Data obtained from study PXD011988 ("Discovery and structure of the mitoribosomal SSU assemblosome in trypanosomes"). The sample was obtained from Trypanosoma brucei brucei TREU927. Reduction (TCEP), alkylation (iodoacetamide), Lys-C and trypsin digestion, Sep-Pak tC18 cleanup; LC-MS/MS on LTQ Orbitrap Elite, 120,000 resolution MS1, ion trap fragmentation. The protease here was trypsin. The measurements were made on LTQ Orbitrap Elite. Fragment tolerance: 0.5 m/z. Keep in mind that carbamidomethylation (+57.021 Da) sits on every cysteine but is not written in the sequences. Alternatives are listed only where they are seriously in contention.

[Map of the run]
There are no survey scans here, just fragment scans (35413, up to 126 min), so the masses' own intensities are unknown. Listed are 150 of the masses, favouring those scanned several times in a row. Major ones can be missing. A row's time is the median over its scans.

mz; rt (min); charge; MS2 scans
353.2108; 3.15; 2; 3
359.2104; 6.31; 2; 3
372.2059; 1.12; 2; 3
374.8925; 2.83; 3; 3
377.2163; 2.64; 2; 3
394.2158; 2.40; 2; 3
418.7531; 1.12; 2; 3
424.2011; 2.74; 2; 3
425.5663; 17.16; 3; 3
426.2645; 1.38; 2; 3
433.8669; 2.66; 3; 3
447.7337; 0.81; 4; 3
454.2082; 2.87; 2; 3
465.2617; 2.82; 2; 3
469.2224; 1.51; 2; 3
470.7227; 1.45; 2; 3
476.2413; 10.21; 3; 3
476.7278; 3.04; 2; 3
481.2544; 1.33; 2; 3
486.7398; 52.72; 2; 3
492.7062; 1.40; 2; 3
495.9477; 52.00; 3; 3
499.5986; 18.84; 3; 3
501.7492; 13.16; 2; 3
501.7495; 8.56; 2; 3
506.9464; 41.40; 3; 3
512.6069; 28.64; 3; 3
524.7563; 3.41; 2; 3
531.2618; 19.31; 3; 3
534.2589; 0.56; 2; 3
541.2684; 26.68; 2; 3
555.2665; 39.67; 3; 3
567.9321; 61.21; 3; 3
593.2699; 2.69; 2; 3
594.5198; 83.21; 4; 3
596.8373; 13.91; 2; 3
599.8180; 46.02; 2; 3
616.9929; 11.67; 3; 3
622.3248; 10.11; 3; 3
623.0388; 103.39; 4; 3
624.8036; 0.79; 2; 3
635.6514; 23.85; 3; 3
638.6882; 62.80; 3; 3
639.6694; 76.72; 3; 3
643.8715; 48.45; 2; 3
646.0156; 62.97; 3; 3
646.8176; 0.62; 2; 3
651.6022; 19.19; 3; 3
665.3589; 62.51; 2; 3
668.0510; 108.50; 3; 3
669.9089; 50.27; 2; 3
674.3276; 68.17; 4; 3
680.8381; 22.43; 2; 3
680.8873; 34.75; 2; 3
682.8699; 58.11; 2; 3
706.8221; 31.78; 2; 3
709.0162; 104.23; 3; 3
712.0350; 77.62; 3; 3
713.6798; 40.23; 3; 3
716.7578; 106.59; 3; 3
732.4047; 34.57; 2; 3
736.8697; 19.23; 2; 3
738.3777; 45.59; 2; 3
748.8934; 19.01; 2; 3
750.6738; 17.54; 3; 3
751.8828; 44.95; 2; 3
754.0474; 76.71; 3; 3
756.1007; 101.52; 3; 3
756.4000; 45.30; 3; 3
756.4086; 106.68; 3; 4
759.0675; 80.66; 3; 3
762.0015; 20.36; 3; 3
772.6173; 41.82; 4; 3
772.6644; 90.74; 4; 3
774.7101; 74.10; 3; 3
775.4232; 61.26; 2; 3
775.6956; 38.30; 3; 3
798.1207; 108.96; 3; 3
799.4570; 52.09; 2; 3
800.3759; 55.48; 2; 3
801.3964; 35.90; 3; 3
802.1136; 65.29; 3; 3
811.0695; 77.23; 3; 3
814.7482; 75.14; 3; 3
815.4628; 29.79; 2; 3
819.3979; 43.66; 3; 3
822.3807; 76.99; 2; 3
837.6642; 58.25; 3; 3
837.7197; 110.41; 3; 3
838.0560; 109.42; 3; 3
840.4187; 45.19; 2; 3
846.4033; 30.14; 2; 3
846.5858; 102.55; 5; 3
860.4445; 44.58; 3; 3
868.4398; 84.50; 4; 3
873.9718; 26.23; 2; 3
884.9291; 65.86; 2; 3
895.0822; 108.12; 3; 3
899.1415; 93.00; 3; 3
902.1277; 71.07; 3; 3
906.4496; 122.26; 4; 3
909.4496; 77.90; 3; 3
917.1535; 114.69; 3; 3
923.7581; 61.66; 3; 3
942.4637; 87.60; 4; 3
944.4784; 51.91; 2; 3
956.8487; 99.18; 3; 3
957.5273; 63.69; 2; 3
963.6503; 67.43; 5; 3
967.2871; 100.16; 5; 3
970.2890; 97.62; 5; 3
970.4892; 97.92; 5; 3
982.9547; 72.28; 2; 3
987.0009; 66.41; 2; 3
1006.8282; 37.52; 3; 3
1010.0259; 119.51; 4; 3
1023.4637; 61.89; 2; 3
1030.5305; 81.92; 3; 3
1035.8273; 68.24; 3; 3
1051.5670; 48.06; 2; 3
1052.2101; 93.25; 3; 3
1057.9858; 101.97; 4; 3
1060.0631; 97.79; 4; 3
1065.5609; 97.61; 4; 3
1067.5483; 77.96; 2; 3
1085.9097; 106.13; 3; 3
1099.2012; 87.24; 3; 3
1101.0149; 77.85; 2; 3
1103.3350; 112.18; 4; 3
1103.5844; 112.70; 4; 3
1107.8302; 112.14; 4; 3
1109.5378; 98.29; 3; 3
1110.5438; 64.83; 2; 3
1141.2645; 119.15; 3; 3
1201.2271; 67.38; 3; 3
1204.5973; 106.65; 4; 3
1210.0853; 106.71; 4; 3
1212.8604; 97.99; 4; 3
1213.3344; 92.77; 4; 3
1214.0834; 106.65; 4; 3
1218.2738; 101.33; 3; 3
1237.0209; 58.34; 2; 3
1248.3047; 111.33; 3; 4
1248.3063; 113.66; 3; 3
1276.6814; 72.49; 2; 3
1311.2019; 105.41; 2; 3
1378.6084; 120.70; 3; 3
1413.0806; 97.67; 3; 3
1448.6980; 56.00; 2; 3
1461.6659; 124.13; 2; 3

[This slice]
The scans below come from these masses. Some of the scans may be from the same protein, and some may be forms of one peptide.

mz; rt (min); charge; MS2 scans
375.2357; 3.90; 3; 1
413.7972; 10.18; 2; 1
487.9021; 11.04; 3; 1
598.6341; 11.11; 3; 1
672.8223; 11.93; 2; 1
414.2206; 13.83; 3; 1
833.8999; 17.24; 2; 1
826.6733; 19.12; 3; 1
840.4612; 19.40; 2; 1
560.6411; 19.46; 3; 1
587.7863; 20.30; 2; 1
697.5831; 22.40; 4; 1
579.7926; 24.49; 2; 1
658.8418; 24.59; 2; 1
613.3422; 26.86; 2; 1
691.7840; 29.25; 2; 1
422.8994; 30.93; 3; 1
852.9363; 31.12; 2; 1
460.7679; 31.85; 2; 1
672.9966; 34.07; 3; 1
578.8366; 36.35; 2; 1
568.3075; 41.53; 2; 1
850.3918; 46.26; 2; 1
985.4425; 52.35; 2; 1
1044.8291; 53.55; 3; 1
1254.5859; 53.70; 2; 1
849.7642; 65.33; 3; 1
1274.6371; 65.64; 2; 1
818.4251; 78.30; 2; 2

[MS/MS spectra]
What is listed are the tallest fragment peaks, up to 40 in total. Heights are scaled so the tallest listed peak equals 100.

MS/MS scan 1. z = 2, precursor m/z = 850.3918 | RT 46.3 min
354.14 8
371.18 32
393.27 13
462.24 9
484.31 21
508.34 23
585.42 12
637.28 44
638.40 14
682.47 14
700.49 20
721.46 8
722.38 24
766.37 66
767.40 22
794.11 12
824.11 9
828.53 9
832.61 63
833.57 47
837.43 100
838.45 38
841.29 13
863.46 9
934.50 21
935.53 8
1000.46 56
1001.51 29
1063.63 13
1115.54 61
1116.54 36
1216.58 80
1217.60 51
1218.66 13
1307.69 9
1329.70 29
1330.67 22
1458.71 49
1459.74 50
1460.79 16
Annotation: 393.27 is y3 +FAR | 508.34 is y4 +D | 637.28 is y5 +E | 766.37 is y6 +E | 837.43 is y7 +A | 1000.46 is y8 +Y | 1115.54 is y9 +D | 1216.58 is y10 +T | 1329.70 is y11 +L | 1458.71 is y12 +E | 794.11 is y13(2+) +Q | 371.18 is b3 +LQE | 484.31 is b4 +L | 585.42 is b5 +T | 700.49 is b6 +D | 863.46 is b7 +Y | 934.50 is b8 +A | 1063.63 is b9 +E | 1307.69 is b11 +ED | 354.14 is b3-NH3 | 682.47 is b6-H2O | 841.29 is prec-H2O(2+) | 638.40 is y5+i | 767.40 is y6+i | 838.45 is y7+i | 935.53 is b8+i | 1001.51 is y8+i | 1116.54 is y9+i | 1217.60 is y10+i | 1330.67 is y11+i | 1459.74 is y12+i
Hits:
1. LQELTDYAEEDFAR 99%

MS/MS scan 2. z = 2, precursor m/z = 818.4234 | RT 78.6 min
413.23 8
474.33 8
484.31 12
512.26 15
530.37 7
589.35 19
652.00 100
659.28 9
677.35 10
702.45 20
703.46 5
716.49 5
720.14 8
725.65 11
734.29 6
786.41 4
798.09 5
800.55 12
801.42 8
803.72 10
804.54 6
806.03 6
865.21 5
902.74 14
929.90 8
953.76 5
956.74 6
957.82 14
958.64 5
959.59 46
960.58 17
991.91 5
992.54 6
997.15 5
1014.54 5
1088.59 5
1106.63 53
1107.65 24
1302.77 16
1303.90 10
Annotation: 474.33 is y4 | 589.35 is y5 +D | 702.45 is y6 +L | 902.74 is y8 +SI | 959.59 is y9 +G | 1106.63 is y10 +F | 1302.77 is y12 +PV | 652.00 is y12(2+) | 725.65 is y13(2+) +F | 530.37 is b5 | 677.35 is b6 +F | 734.29 is b7 +G | 1088.59 is y10-H2O | 413.23 is b4-H2O | 512.26 is b5-H2O | 659.28 is b6-H2O | 703.46 is y6+i | 960.58 is y9+i | 1107.65 is y10+i | 1303.90 is y12+i
Hits:
1. EGFPVFGSILDEVAR 99%

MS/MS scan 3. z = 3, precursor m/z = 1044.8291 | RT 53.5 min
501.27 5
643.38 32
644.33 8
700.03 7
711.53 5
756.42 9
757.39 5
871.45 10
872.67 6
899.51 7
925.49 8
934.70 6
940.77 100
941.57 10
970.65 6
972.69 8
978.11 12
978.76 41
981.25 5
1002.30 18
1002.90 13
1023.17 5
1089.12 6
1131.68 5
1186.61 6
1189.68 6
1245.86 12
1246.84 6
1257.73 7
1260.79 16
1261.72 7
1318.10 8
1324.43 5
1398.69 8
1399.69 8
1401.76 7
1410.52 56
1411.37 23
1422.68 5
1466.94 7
Annotation: 643.38 is y6 | 756.42 is y7 +I | 871.45 is y8 +D | 970.65 is y9 +V | 1186.61 is y11 +TD | 1398.69 is y13 +PD | 700.03 is y13(2+) | 1260.79 is y24(2+) | 1318.10 is y25(2+) +D | 1410.52 is y27(2+) +PS | 940.77 is y27(3+) | 1466.94 is y28(2+) +L | 978.11 is y28(3+) | 1189.68 is b12 | 1131.68 is b22(2+) | 1245.86 is b24(2+) +DI | 925.49 is a10 | 644.33 is y6+i | 1399.69 is y13+i
Hits:
1. SILPSDGGPEVHFPADDPDTDVDIPTAQAR 90%

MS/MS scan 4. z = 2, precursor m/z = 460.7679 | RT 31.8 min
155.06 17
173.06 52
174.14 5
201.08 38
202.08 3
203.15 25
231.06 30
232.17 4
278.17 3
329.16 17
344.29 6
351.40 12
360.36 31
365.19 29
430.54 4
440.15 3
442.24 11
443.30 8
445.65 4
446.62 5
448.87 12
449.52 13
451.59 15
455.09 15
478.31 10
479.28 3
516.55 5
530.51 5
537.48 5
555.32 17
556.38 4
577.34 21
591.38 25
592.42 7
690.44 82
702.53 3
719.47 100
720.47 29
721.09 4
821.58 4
Annotation: 278.17 is y2 +MK | 365.19 is y3 +S | 478.31 is y4 +L | 591.38 is y5 +L | 719.47 is y6 +Q | 360.36 is y6(2+) | 201.08 is b2 +SI | 329.16 is b3 +Q | 442.24 is b4 +L | 555.32 is b5 +L | 702.53 is y6-NH3 | 351.40 is y6-H2O(2+) | 173.06 is a2 | 451.59 is prec-H2O(2+) | 479.28 is y4+i | 556.38 is b5+i | 592.42 is y5+i | 720.47 is y6+i
Hits:
1. SIQLLSMK at M+1 85%

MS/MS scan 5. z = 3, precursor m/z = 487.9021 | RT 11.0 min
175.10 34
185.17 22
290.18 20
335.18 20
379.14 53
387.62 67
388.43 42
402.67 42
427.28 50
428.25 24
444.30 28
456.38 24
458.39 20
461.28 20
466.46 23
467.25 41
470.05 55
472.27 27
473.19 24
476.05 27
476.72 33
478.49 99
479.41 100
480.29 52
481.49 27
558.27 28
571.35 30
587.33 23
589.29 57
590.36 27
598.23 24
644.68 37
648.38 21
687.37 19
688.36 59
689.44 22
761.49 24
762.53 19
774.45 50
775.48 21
Annotation: 175.10 is y1 +R | 290.18 is y2 +D | 427.28 is y3 +H | 558.27 is y4 +M | 687.37 is y5 +E | 774.45 is y6 +S | 387.62 is y6(2+) | 589.29 is b5 | 688.36 is b6 +V | 571.35 is b5-H2O | 590.36 is b5+i | 689.44 is b6+i
Hits:
1. RLSMTVSEMHDR 99%

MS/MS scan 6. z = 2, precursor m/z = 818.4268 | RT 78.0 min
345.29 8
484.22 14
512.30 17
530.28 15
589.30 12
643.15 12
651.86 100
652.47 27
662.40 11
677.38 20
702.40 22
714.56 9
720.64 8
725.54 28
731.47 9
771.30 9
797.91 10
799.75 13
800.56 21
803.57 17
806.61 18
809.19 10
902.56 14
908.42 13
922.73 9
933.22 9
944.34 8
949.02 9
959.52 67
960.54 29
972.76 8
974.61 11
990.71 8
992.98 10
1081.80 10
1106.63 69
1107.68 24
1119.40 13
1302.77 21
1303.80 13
Same precursor as scan 2. Shared peaks include scan 2's y5, y6, y8, y9, y10, y12, y12(2+) and y13(2+).
Annotation: 345.29 is y3 +VAR | 589.30 is y5 +DE | 702.40 is y6 +L | 902.56 is y8 +SI | 959.52 is y9 +G | 1106.63 is y10 +F | 1302.77 is y12 +PV | 651.86 is y12(2+) | 725.54 is y13(2+) +F | 530.28 is b5 | 677.38 is b6 +F | 512.30 is b5-H2O | 960.54 is y9+i | 1107.68 is y10+i | 1303.80 is y12+i
Hits:
1. EGFPVFGSILDEVAR 90%

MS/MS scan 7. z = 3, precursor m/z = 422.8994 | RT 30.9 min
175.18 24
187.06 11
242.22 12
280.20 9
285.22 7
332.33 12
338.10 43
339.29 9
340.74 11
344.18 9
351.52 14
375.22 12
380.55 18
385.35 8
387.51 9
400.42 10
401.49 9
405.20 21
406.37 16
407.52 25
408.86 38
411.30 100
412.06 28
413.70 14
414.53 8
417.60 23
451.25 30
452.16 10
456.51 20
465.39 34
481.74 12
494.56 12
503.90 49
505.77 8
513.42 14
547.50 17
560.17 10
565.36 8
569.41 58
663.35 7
Annotation: 175.18 is y1 +R | 338.10 is y2 +Y | 451.25 is y3 +I | 565.36 is y4 +N | 340.74 is y5(2+) +D | 513.42 is y8(2+) +PTF | 242.22 is b2 +KL | 408.86 is b7(2+) | 465.39 is b8(2+) +I | 663.35 is y5-NH3 | 285.22 is b5-H2O(2+) | 569.41 is b5-H2O or y9(2+) | 452.16 is y3+i
Hits:
1. KLPTFDNIYR 99%

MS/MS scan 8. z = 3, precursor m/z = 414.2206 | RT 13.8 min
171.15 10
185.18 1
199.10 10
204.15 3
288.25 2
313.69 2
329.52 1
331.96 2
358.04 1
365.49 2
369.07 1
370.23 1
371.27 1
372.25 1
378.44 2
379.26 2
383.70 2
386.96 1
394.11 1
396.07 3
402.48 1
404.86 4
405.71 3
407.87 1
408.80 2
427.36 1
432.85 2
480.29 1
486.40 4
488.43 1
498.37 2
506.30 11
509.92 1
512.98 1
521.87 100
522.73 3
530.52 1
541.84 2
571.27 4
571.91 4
Annotation: 498.37 is y4 | 486.40 is y8(2+) | 521.87 is y9(2+) +A | 571.27 is y10(2+) +V | 199.10 is b2 +VV | 171.15 is a2
Hits:
1. VVAVCTIADHR 99%

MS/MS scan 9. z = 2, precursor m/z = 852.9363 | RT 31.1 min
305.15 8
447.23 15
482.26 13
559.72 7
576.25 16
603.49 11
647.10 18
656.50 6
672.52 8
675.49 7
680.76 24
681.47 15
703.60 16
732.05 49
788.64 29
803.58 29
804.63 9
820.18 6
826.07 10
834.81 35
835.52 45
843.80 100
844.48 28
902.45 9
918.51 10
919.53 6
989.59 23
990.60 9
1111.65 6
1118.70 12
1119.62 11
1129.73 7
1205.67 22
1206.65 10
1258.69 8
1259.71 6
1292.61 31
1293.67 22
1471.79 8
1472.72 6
Annotation: 305.15 is y3 +ASK | 447.23 is y5 +AA | 576.25 is y6 +E | 675.49 is y7 +V | 803.58 is y8 +K | 918.51 is y9 +D | 989.59 is y10 +A | 1118.70 is y11 +E | 559.72 is y11(2+) | 1205.67 is y12 +S | 603.49 is y12(2+) | 1292.61 is y13 +S | 647.10 is y13(2+) | 703.60 is y14(2+) +L | 732.05 is y15(2+) +G | 788.64 is y16(2+) +L | 902.45 is b9 | 1129.73 is b11 +KV | 1258.69 is b12 +E | 1471.79 is b15 +AAA | 482.26 is b5-H2O | 1111.65 is b11-H2O | 656.50 is b13-H2O(2+) | 843.80 is prec-H2O(2+) | 804.63 is y8+i | 919.53 is y9+i | 990.60 is y10+i | 1206.65 is y12+i | 1259.71 is b12+i | 1293.67 is y13+i | 1472.72 is b15+i
Hits:
1. ELGLSSEADKVEAAASK 99%

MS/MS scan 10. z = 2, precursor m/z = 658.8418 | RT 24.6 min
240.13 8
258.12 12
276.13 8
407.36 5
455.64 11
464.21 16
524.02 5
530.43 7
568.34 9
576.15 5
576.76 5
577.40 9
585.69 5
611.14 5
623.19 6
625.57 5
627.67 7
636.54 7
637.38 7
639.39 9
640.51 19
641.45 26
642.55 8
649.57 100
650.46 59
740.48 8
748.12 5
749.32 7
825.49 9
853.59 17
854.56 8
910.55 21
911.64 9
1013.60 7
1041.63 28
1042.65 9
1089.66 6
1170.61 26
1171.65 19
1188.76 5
Annotation: 276.13 is y2 +EK | 407.36 is y3 +M | 464.21 is y4 +G | 577.40 is y5 +L | 749.32 is y7 +AT | 1089.66 is y10 +PGW | 568.34 is b5 | 639.39 is b6 +A | 740.48 is b7 +T | 853.59 is b8 +L | 910.55 is b9 +G | 1041.63 is b10 +M | 1170.61 is b11 +E | 258.12 is y2-H2O | 825.49 is a8 | 1013.60 is a10 | 649.57 is prec-H2O(2+) | 854.56 is b8+i | 911.64 is b9+i | 1042.65 is b10+i | 1171.65 is b11+i
Hits:
1. RAPGWATLGMEK 99%

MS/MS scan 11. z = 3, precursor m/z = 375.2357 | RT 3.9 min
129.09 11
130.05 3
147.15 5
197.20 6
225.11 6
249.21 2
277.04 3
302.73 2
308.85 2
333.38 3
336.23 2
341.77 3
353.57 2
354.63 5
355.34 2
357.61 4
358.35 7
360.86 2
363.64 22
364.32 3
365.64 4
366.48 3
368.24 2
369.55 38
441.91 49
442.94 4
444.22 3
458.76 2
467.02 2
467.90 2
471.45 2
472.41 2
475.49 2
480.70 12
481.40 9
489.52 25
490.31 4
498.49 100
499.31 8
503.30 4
Annotation: 147.15 is y1 +K | 363.64 is y6(2+) | 441.91 is y8(2+) +GV | 498.49 is y9(2+) +L | 129.09 is y1-H2O | 480.70 is b9-H2O(2+) or b9-NH3(2+) | 489.52 is b9(2+) or y9-H2O(2+) | 369.55 is prec-H2O(3+)
Hits:
1. KLGVQRPPTK 90%

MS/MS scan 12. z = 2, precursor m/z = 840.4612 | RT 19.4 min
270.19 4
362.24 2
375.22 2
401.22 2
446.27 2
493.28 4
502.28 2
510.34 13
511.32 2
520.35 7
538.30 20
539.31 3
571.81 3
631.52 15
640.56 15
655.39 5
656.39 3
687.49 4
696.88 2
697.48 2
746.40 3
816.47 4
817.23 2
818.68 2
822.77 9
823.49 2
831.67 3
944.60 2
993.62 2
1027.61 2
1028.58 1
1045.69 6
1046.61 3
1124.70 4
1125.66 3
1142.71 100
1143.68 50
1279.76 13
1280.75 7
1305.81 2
Annotation: 375.22 is y3 +TVR | 446.27 is y4 +A | 687.49 is y6 +QL | 816.47 is y7 +E | 944.60 is y8 +Q | 1045.69 is y9 +T | 1142.71 is y10 +P | 571.81 is y10(2+) | 1279.76 is y11 +H | 640.56 is y11(2+) | 696.88 is y12(2+) +L | 746.40 is y13(2+) +V | 538.30 is b5 | 993.62 is b9 | 1305.81 is b12 +QLA | 1027.61 is y9-H2O | 1124.70 is y10-H2O | 631.52 is y11-H2O(2+) | 270.19 is b3-H2O | 520.35 is b5-H2O | 510.34 is a5 | 831.67 is prec-H2O(2+) | 539.31 is b5+i | 1046.61 is y9+i | 1143.68 is y10+i | 1280.75 is y11+i
Hits:
1. STVLHPTQEQLATVR 90%

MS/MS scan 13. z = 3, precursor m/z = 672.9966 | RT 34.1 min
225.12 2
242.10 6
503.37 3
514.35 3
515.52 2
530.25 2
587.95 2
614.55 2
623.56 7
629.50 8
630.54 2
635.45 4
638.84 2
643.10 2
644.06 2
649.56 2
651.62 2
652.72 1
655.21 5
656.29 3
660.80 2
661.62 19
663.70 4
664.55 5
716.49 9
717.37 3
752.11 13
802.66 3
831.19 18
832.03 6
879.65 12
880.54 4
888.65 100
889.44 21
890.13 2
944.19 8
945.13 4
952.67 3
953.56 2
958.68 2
Annotation: 503.37 is y4 | 530.25 is y9(2+) | 587.95 is y10(2+) +D | 623.56 is y11(2+) +A | 716.49 is y12(2+) +W | 752.11 is y13(2+) +A | 802.66 is y14(2+) +T | 831.19 is y15(2+) +G | 888.65 is y16(2+) +D | 952.67 is y17(2+) +Q | 635.45 is y17(3+) | 242.10 is b2 +LQ | 879.65 is y16-H2O(2+)
Hits:
1. LQDGTAWADRDDGLSLQR 99%

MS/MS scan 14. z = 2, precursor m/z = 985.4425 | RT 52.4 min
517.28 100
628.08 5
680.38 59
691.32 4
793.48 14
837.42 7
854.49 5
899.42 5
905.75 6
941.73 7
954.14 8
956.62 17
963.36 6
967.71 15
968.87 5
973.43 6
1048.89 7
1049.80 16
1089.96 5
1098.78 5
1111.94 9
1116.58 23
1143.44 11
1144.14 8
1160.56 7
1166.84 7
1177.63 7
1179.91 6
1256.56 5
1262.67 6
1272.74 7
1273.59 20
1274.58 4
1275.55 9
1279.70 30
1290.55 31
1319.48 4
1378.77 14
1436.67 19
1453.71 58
Annotation: 517.28 is y5 | 680.38 is y6 +Y | 793.48 is y7 +L | 956.62 is y8 +Y | 1116.58 is y9 +C | 1279.70 is y10 +Y | 1378.77 is y11 +V | 691.32 is b6 | 854.49 is b7 +Y | 1177.63 is b9 +CY | 1290.55 is b10 +L | 1453.71 is b11 +Y | 1098.78 is y9-H2O | 837.42 is b7-NH3 | 1160.56 is b9-NH3 | 1272.74 is b10-H2O | 1273.59 is b10-NH3 | 1436.67 is b11-NH3 | 1274.58 is b10-NH3+i
Hits:
1. ANYNEVYCYLYPSTGR 90%

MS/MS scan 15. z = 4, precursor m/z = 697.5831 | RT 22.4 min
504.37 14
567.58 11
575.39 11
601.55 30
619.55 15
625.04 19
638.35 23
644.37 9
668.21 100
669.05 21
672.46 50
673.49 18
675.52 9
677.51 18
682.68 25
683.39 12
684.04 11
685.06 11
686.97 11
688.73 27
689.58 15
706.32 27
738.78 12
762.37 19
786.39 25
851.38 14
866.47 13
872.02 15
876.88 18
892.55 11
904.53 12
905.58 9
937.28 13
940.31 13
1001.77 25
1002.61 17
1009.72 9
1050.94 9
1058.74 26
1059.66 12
Annotation: 504.37 is y4 | 575.39 is y5 +A | 672.46 is y6 +P | 786.39 is y7 +N | 1050.94 is y18(2+) | 904.53 is b8 | 644.37 is b11(2+) +MHD | 937.28 is b16(2+) | 1001.77 is b17(2+) +E | 668.21 is b17(3+) | 1058.74 is b18(2+) +N | 673.49 is y6+i | 905.58 is b8+i
Hits:
1. RLSMTVSEMHDRQETAENPATLDR 99%

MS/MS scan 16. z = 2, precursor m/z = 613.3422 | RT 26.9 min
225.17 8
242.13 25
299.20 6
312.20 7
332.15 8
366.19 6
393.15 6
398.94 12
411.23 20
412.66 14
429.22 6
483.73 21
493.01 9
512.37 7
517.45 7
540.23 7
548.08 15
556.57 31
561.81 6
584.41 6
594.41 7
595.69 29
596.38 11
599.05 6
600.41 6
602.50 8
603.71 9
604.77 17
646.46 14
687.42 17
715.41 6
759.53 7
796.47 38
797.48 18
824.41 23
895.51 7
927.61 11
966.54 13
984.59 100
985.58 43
Annotation: 517.45 is y5 | 646.46 is y6 +E | 759.53 is y7 +L | 927.61 is y9 +PA | 984.59 is y10 +G | 493.01 is y10(2+) | 556.57 is y11(2+) +Q | 242.13 is b2 +IQ | 299.20 is b3 +G | 966.54 is b10 | 429.22 is y4-NH3 | 548.08 is y11-H2O(2+) | 225.17 is b2-NH3 | 985.58 is y10+i
Hits:
1. IQGPALEAGELK 99%

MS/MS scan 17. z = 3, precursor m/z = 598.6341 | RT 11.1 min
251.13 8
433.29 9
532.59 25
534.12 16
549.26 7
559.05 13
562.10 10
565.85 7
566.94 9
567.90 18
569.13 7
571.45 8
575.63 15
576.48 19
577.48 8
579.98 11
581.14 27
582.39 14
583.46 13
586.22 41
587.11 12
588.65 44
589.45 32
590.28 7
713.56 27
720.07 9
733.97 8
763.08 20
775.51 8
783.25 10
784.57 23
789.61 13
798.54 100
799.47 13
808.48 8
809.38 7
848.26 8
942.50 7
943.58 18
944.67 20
Annotation: 433.29 is y6(2+) | 713.56 is y11(2+) | 763.08 is y12(2+) +V | 798.54 is y13(2+) +A | 565.85 is y14(3+) +V | 534.12 is b10(2+) | 789.61 is y13-H2O(2+)
Hits:
1. VVAVCTIADHREHMR 99%

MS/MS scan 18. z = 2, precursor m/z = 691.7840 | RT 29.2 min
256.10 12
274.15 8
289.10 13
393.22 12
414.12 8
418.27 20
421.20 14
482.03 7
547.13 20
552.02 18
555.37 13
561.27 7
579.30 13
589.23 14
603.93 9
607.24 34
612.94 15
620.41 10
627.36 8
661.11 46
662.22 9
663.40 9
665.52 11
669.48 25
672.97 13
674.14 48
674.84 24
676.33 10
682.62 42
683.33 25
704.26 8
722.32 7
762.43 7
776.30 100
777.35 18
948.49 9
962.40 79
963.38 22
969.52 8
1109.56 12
Annotation: 289.10 is y2 +NR | 418.27 is y3 +E | 547.13 is y4 +E | 661.11 is y5 +N | 776.30 is y6 +D | 962.40 is y7 +W | 482.03 is y7(2+) | 1109.56 is y8 +F | 555.37 is y8(2+) | 612.94 is y9(2+) +D | 663.40 is y10(2+) +T | 274.15 is b3 +GTD | 421.20 is b4 +F | 607.24 is b5 +W | 722.32 is b6 +D | 603.93 is y9-H2O(2+) | 256.10 is b3-H2O | 589.23 is b5-H2O | 704.26 is b6-H2O | 393.22 is a4 | 579.30 is a5 | 682.62 is prec-H2O(2+) | 662.22 is y5+i | 777.35 is y6+i | 963.38 is y7+i
Hits:
1. GTDFWDNEENR 99%

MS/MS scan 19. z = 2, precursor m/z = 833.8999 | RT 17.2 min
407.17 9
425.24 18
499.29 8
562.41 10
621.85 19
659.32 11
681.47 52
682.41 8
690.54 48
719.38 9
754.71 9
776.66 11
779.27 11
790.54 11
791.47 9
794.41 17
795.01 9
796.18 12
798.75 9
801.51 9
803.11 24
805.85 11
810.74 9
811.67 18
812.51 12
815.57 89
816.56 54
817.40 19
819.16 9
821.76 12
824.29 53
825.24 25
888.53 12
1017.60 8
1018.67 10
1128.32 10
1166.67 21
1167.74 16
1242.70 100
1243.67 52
Annotation: 801.51 is y7 | 888.53 is y8 +S | 1017.60 is y9 +E | 1242.70 is y11 +PQ | 621.85 is y11(2+) | 690.54 is y12(2+) +H | 425.24 is b3 +WTH | 779.27 is b6 +PQE | 681.47 is y12-H2O(2+) | 407.17 is b3-H2O | 1243.67 is y11+i
Hits:
1. WTHPQESNLEQAAR 90%

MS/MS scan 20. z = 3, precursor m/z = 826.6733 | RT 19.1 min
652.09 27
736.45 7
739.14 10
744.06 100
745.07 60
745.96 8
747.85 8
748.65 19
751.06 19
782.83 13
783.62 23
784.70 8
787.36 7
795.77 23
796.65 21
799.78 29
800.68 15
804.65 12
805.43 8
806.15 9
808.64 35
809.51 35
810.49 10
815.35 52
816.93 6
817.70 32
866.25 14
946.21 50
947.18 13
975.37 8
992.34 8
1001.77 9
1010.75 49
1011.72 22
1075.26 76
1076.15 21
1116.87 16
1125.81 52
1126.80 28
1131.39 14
Annotation: 815.35 is y7 | 652.09 is y11(2+) | 744.06 is y13(2+) +PS | 808.64 is y14(2+) +E | 866.25 is y15(2+) +D | 946.21 is y16(2+) +C | 1010.75 is y17(2+) +E | 1075.26 is y18(2+) +E | 1125.81 is y19(2+) +T | 992.34 is b8
Hits:
1. NNTEECDEPSPNEFTTTHEAR 99%

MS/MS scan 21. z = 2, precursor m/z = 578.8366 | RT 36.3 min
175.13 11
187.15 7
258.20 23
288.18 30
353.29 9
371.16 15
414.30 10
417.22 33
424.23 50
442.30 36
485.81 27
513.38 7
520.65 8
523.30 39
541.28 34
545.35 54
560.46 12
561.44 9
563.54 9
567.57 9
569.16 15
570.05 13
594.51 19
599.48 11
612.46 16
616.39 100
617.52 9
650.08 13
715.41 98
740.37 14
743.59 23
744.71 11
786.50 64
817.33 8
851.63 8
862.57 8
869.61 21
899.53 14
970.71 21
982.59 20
Annotation: 175.13 is y1 +R | 288.18 is y2 +L | 417.22 is y3 +E | 545.35 is y4 +Q | 616.39 is y5 +A | 715.41 is y6 +V | 786.50 is y7 +A | 899.53 is y8 +L | 970.71 is y9 +A | 485.81 is y9(2+) | 187.15 is b2 +SV | 258.20 is b3 +A | 371.16 is b4 +L | 442.30 is b5 +A | 541.28 is b6 +V | 612.46 is b7 +A | 740.37 is b8 +Q | 869.61 is b9 +E | 982.59 is b10 +L | 353.29 is b4-H2O | 424.23 is b5-H2O | 523.30 is b6-H2O | 851.63 is b9-H2O | 414.30 is a5 | 513.38 is a6 | 617.52 is y5+i
Hits:
1. SVALAVAQELR 99%

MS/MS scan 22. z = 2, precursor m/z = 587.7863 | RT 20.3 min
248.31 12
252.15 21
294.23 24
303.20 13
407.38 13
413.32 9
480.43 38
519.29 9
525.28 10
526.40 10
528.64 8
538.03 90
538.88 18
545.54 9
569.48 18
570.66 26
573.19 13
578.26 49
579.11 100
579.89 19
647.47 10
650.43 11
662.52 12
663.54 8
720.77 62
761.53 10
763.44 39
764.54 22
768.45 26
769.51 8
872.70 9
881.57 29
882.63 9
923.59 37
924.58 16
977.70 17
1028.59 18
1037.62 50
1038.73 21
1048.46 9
Annotation: 294.23 is y2 +FK | 407.38 is y3 +L | 650.43 is y5 +NE | 763.44 is y6 +I | 923.59 is y7 +C | 1037.62 is y8 +N | 252.15 is b2 +HN | 525.28 is b4 +CI | 768.45 is b6 +NE | 881.57 is b7 +L | 1028.59 is b8 +F | 519.29 is y8(2+) or y4-NH3 | 579.11 is prec-H2O(2+) | 764.54 is y6+i | 769.51 is b6+i | 882.63 is b7+i | 924.58 is y7+i | 1038.73 is y8+i
Hits:
1. HNCINELFK 99%

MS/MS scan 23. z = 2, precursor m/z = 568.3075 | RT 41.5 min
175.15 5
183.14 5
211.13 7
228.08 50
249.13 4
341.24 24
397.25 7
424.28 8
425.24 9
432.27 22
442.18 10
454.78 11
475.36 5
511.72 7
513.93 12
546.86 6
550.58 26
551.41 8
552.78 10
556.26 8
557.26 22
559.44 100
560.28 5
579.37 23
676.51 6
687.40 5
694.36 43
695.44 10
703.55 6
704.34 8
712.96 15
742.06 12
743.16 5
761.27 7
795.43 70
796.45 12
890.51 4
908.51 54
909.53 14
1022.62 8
Annotation: 175.15 is y1 +R | 432.27 is y4 +GTV | 579.37 is y5 +F | 694.36 is y6 +D | 795.43 is y7 +T | 908.51 is y8 +L | 454.78 is y8(2+) | 1022.62 is y9 +N | 511.72 is y9(2+) | 228.08 is b2 +IN | 341.24 is b3 +L | 442.18 is b4 +T | 557.26 is b5 +D | 704.34 is b6 +F | 761.27 is b7 +G | 890.51 is y8-H2O | 211.13 is b2-NH3 | 424.28 is b4-H2O | 425.24 is b4-NH3 | 687.40 is b6-NH3 | 559.44 is prec-H2O(2+) | 695.44 is y6+i | 796.45 is y7+i | 909.53 is y8+i
Hits:
1. INLTDFGTVR 99%

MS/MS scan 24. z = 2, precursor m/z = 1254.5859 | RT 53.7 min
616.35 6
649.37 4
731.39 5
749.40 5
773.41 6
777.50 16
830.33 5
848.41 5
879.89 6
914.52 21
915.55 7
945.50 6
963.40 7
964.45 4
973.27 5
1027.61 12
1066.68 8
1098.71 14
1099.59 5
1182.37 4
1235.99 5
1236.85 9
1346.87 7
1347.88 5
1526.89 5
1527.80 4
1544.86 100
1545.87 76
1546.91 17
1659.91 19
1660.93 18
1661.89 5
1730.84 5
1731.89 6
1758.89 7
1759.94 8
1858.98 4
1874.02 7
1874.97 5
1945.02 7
Annotation: 777.50 is y7 | 1660.93 is y15 | 1874.02 is y18 +AAA | 848.41 is b8 | 830.33 is b8-H2O | 749.40 is a7 | 1661.89 is y15+i | 1874.97 is y18+i
Hits:
1. EQCCGAAAITDAVDLRDVITSSR 55%

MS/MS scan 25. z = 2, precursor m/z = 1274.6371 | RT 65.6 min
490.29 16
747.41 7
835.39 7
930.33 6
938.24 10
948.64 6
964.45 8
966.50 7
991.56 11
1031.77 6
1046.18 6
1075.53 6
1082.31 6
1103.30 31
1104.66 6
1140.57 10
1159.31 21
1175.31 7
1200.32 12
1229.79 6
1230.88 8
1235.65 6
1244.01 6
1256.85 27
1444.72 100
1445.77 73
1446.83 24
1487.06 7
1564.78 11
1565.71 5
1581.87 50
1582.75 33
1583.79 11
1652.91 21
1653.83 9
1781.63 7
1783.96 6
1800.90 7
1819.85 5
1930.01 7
Annotation: 490.29 is y4 | 747.41 is y6 +QE | 991.56 is y8 +MI | 1444.72 is y12 | 1581.87 is y13 +H | 1652.91 is y14 +A | 964.45 is y16(2+) +FQ | 1046.18 is y17(2+) +Y | 1159.31 is y19(2+) +LL | 966.50 is b8 | 1800.90 is b15 | 1564.78 is y13-NH3 | 948.64 is b8-H2O | 1783.96 is b15-NH3 | 1075.53 is a9 | 1445.77 is y12+i | 1565.71 is y13-NH3+i | 1582.75 is y13+i | 1653.83 is y14+i
Hits:
1. ETLLYFQAHPINEMIQEPFAR at M+1 90%
2. ETLLYFQAHPIN(+0.98)EMIQEPFAR 5%
The 1 Da shift has two readings: isotope or deamidation.

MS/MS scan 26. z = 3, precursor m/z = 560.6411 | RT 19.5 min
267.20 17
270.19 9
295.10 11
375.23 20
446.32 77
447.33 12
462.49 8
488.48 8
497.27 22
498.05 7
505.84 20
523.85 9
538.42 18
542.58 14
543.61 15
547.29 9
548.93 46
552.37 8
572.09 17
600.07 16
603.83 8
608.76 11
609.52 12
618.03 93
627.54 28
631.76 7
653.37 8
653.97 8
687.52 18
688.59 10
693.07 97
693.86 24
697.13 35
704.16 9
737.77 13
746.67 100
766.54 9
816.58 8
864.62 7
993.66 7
Same neutral mass as scan 12, in a different charge state and at about the same time. The peaks in common include scan 12's b9, y3, y4, y6, y7, y10(2+), y12(2+) and y13(2+).
Annotation: 375.23 is y3 +TVR | 446.32 is y4 +A | 687.52 is y6 +QL | 816.58 is y7 +E | 572.09 is y10(2+) +PTQ | 697.13 is y12(2+) +LH | 746.67 is y13(2+) +V | 538.42 is b5 | 864.62 is b8 +PTQ | 993.66 is b9 +E | 497.27 is b9(2+) | 618.03 is b11(2+) +QL | 653.37 is b12(2+) +A | 704.16 is b13(2+) +T | 488.48 is b9-H2O(2+) | 552.37 is b10-H2O(2+) | 447.33 is y4+i | 688.59 is y6+i
Hits:
1. STVLHPTQEQLATVR 99%

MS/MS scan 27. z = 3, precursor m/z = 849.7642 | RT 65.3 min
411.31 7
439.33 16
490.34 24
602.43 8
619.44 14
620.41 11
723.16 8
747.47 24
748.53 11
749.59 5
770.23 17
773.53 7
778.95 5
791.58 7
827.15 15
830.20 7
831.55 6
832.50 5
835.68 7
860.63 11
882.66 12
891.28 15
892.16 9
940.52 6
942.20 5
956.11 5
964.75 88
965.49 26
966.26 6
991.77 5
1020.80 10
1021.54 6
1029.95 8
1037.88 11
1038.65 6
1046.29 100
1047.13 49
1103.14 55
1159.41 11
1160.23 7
Annotation: 490.34 is y4 | 619.44 is y5 +E | 747.47 is y6 +Q | 860.63 is y7 +I | 723.16 is y12(2+) | 791.58 is y13(2+) +H | 827.15 is y14(2+) +A | 891.28 is y15(2+) +Q | 964.75 is y16(2+) +F | 1046.29 is y17(2+) +Y | 1159.41 is y19(2+) +LL | 778.95 is b13(2+) | 1029.95 is b17(2+) | 439.33 is b4-H2O | 770.23 is b13-H2O(2+) | 835.68 is b14-H2O(2+) | 1020.80 is b17-H2O(2+) | 748.53 is y6+i
Hits:
1. ETLLYFQAHPINEMIQEPFAR 99%

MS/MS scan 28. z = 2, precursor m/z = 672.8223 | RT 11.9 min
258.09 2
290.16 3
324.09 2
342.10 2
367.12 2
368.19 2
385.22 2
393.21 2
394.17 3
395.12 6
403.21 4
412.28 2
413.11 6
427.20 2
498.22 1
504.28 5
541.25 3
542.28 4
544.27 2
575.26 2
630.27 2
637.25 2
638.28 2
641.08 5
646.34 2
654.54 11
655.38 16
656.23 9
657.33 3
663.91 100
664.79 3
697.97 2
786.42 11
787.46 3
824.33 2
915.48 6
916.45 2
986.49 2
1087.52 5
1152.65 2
Annotation: 290.16 is y2 +DR | 403.21 is y3 +L | 504.28 is y4 +T | 786.42 is y7 +NPA | 915.48 is y8 +E | 1087.52 is y10 +TA | 258.09 is b2 +QE | 655.38 is y6-NH3 | 342.10 is b3-NH3 | 413.11 is b4-NH3 | 541.25 is b5-H2O | 542.28 is b5-NH3 | 824.33 is b8-NH3 | 663.91 is prec-H2O(2+) | 787.46 is y7+i | 916.45 is y8+i
Hits:
1. QETAENPATLDR 99%

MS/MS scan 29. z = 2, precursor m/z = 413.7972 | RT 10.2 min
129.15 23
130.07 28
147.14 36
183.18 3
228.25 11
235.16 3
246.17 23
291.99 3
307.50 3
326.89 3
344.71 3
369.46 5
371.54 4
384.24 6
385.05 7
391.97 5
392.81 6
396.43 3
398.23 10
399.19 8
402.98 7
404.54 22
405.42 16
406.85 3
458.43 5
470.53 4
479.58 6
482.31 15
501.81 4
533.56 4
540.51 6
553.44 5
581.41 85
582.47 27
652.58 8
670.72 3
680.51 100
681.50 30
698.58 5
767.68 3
Annotation: 147.14 is y1 +K | 246.17 is y2 +V | 458.43 is y4 +LV | 482.31 is b4 | 581.41 is b5 +V | 680.51 is b6 +V | 130.07 is y1-NH3 | 228.25 is y2-H2O | 553.44 is a5 | 129.15 is a1 or y1-H2O | 652.58 is a6 or y6-H2O | 582.47 is b5+i | 681.50 is b6+i
Hits:
1. RIVLVVK 99%

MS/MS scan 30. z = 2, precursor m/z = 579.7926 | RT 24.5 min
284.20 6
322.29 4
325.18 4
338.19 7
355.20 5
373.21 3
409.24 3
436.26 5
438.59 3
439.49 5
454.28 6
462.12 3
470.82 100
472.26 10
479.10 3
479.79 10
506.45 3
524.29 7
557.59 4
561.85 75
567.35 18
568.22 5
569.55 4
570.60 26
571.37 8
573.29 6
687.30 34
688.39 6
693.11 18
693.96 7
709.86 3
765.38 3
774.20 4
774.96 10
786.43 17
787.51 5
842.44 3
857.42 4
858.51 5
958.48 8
Annotation: 338.19 is y2 +YR | 409.24 is y3 +A | 524.29 is y4 +D | 687.30 is y5 +Y | 786.43 is y6 +V | 857.42 is y7 +A | 958.48 is y8 +T | 479.79 is y8(2+) | 373.21 is b4 | 472.26 is b5 +V | 470.82 is y8-H2O(2+) | 284.20 is b3-H2O | 355.20 is b4-H2O | 454.28 is b5-H2O | 570.60 is prec-H2O(2+) | 688.39 is y5+i | 787.51 is y6+i
Hits:
1. LSTAVYDAYR 99%

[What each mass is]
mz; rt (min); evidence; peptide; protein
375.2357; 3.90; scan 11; KLGVQRPPTK; Uncharacterized protein (Q387Q6)
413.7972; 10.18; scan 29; RIVLVVK; Uncharacterized protein (Q385E4)
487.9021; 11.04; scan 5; RLSMTVSEMHDR; Uncharacterized protein (Q387Q6)
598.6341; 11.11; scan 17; VVAVCTIADHREHMR; Uncharacterized protein (Q387Q6)
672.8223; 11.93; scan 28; QETAENPATLDR; Uncharacterized protein (Q387Q6)
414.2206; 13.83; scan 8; VVAVCTIADHR; Uncharacterized protein (Q387Q6)
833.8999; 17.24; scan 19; WTHPQESNLEQAAR; Uncharacterized protein (Q387Q6)
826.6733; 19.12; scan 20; NNTEECDEPSPNEFTTTHEAR; Uncharacterized protein (Q387Q6)
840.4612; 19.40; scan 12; STVLHPTQEQLATVR; Uncharacterized protein (Q387Q6)
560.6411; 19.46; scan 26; STVLHPTQEQLATVR; Uncharacterized protein (Q387Q6)
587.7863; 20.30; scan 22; HNCINELFK; Uncharacterized protein (Q385E4)
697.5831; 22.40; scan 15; RLSMTVSEMHDRQETAENPATLDR; Uncharacterized protein (Q387Q6)
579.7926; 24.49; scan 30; LSTAVYDAYR; Uncharacterized protein (Q387Q6)
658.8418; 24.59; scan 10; RAPGWATLGMEK; Uncharacterized protein (Q387Q6)
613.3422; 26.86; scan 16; IQGPALEAGELK; Uncharacterized protein (Q387Q6)
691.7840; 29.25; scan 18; GTDFWDNEENR; Uncharacterized protein (Q387Q6)
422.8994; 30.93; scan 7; KLPTFDNIYR; Uncharacterized protein (Q387Q6)
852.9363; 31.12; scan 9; ELGLSSEADKVEAAASK; Uncharacterized protein (Q385E4)
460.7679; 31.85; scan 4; SIQLLSMK at M+1; Mitochondrial glycoprotein (Q386E5)
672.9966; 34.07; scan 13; LQDGTAWADRDDGLSLQR; Uncharacterized protein (Q387Q6)
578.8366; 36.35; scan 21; SVALAVAQELR; Uncharacterized protein (Q385E4)
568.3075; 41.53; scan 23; INLTDFGTVR; Uncharacterized protein (Q387Q6)
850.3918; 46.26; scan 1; LQELTDYAEEDFAR; Uncharacterized protein (Q387Q6)
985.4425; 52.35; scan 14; ANYNEVYCYLYPSTGR; Uncharacterized protein (Q387Q6)
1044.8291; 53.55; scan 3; SILPSDGGPEVHFPADDPDTDVDIPTAQAR; Uncharacterized protein (Q387Q6)
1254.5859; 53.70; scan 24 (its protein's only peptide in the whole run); EQCCGAAAITDAVDLRDVITSSR (uncertain); Uncharacterized protein (Q4GYV2), if the peptide is right (rests on one peptide)
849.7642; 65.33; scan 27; ETLLYFQAHPINEMIQEPFAR; Uncharacterized protein (Q387Q6)
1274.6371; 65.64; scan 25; ETLLYFQAHPINEMIQEPFAR at M+1; Uncharacterized protein (Q387Q6)
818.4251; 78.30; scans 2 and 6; EGFPVFGSILDEVAR; Uncharacterized protein (Q387Q6)

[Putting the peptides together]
- Scans 1, 2, 3, 5, 6, 7, 8, 10, 11, 12, 13, 14, 15, 16, 17, 18, 19, 20, 23, 25, 26, 27, 28 and 30: 21 peptides of Uncharacterized protein (Tb10.61.0190, Q387Q6). These scans cover residues 99-119, 199-208, 327-336, 349-359, 362-375, 398-418, 421-450, 475-489, 498-507, 542-566, 582-597, 601-615, 647-664, 706-719, 727-750, 755-766 and 781-792 of its 803 residues.
- Scans 9, 21, 22 and 29: 4 peptides of Uncharacterized protein (Tb11.02.4120, Q385E4). These scans cover residues 136-142, 147-155 and 233-260 of its 269 residues.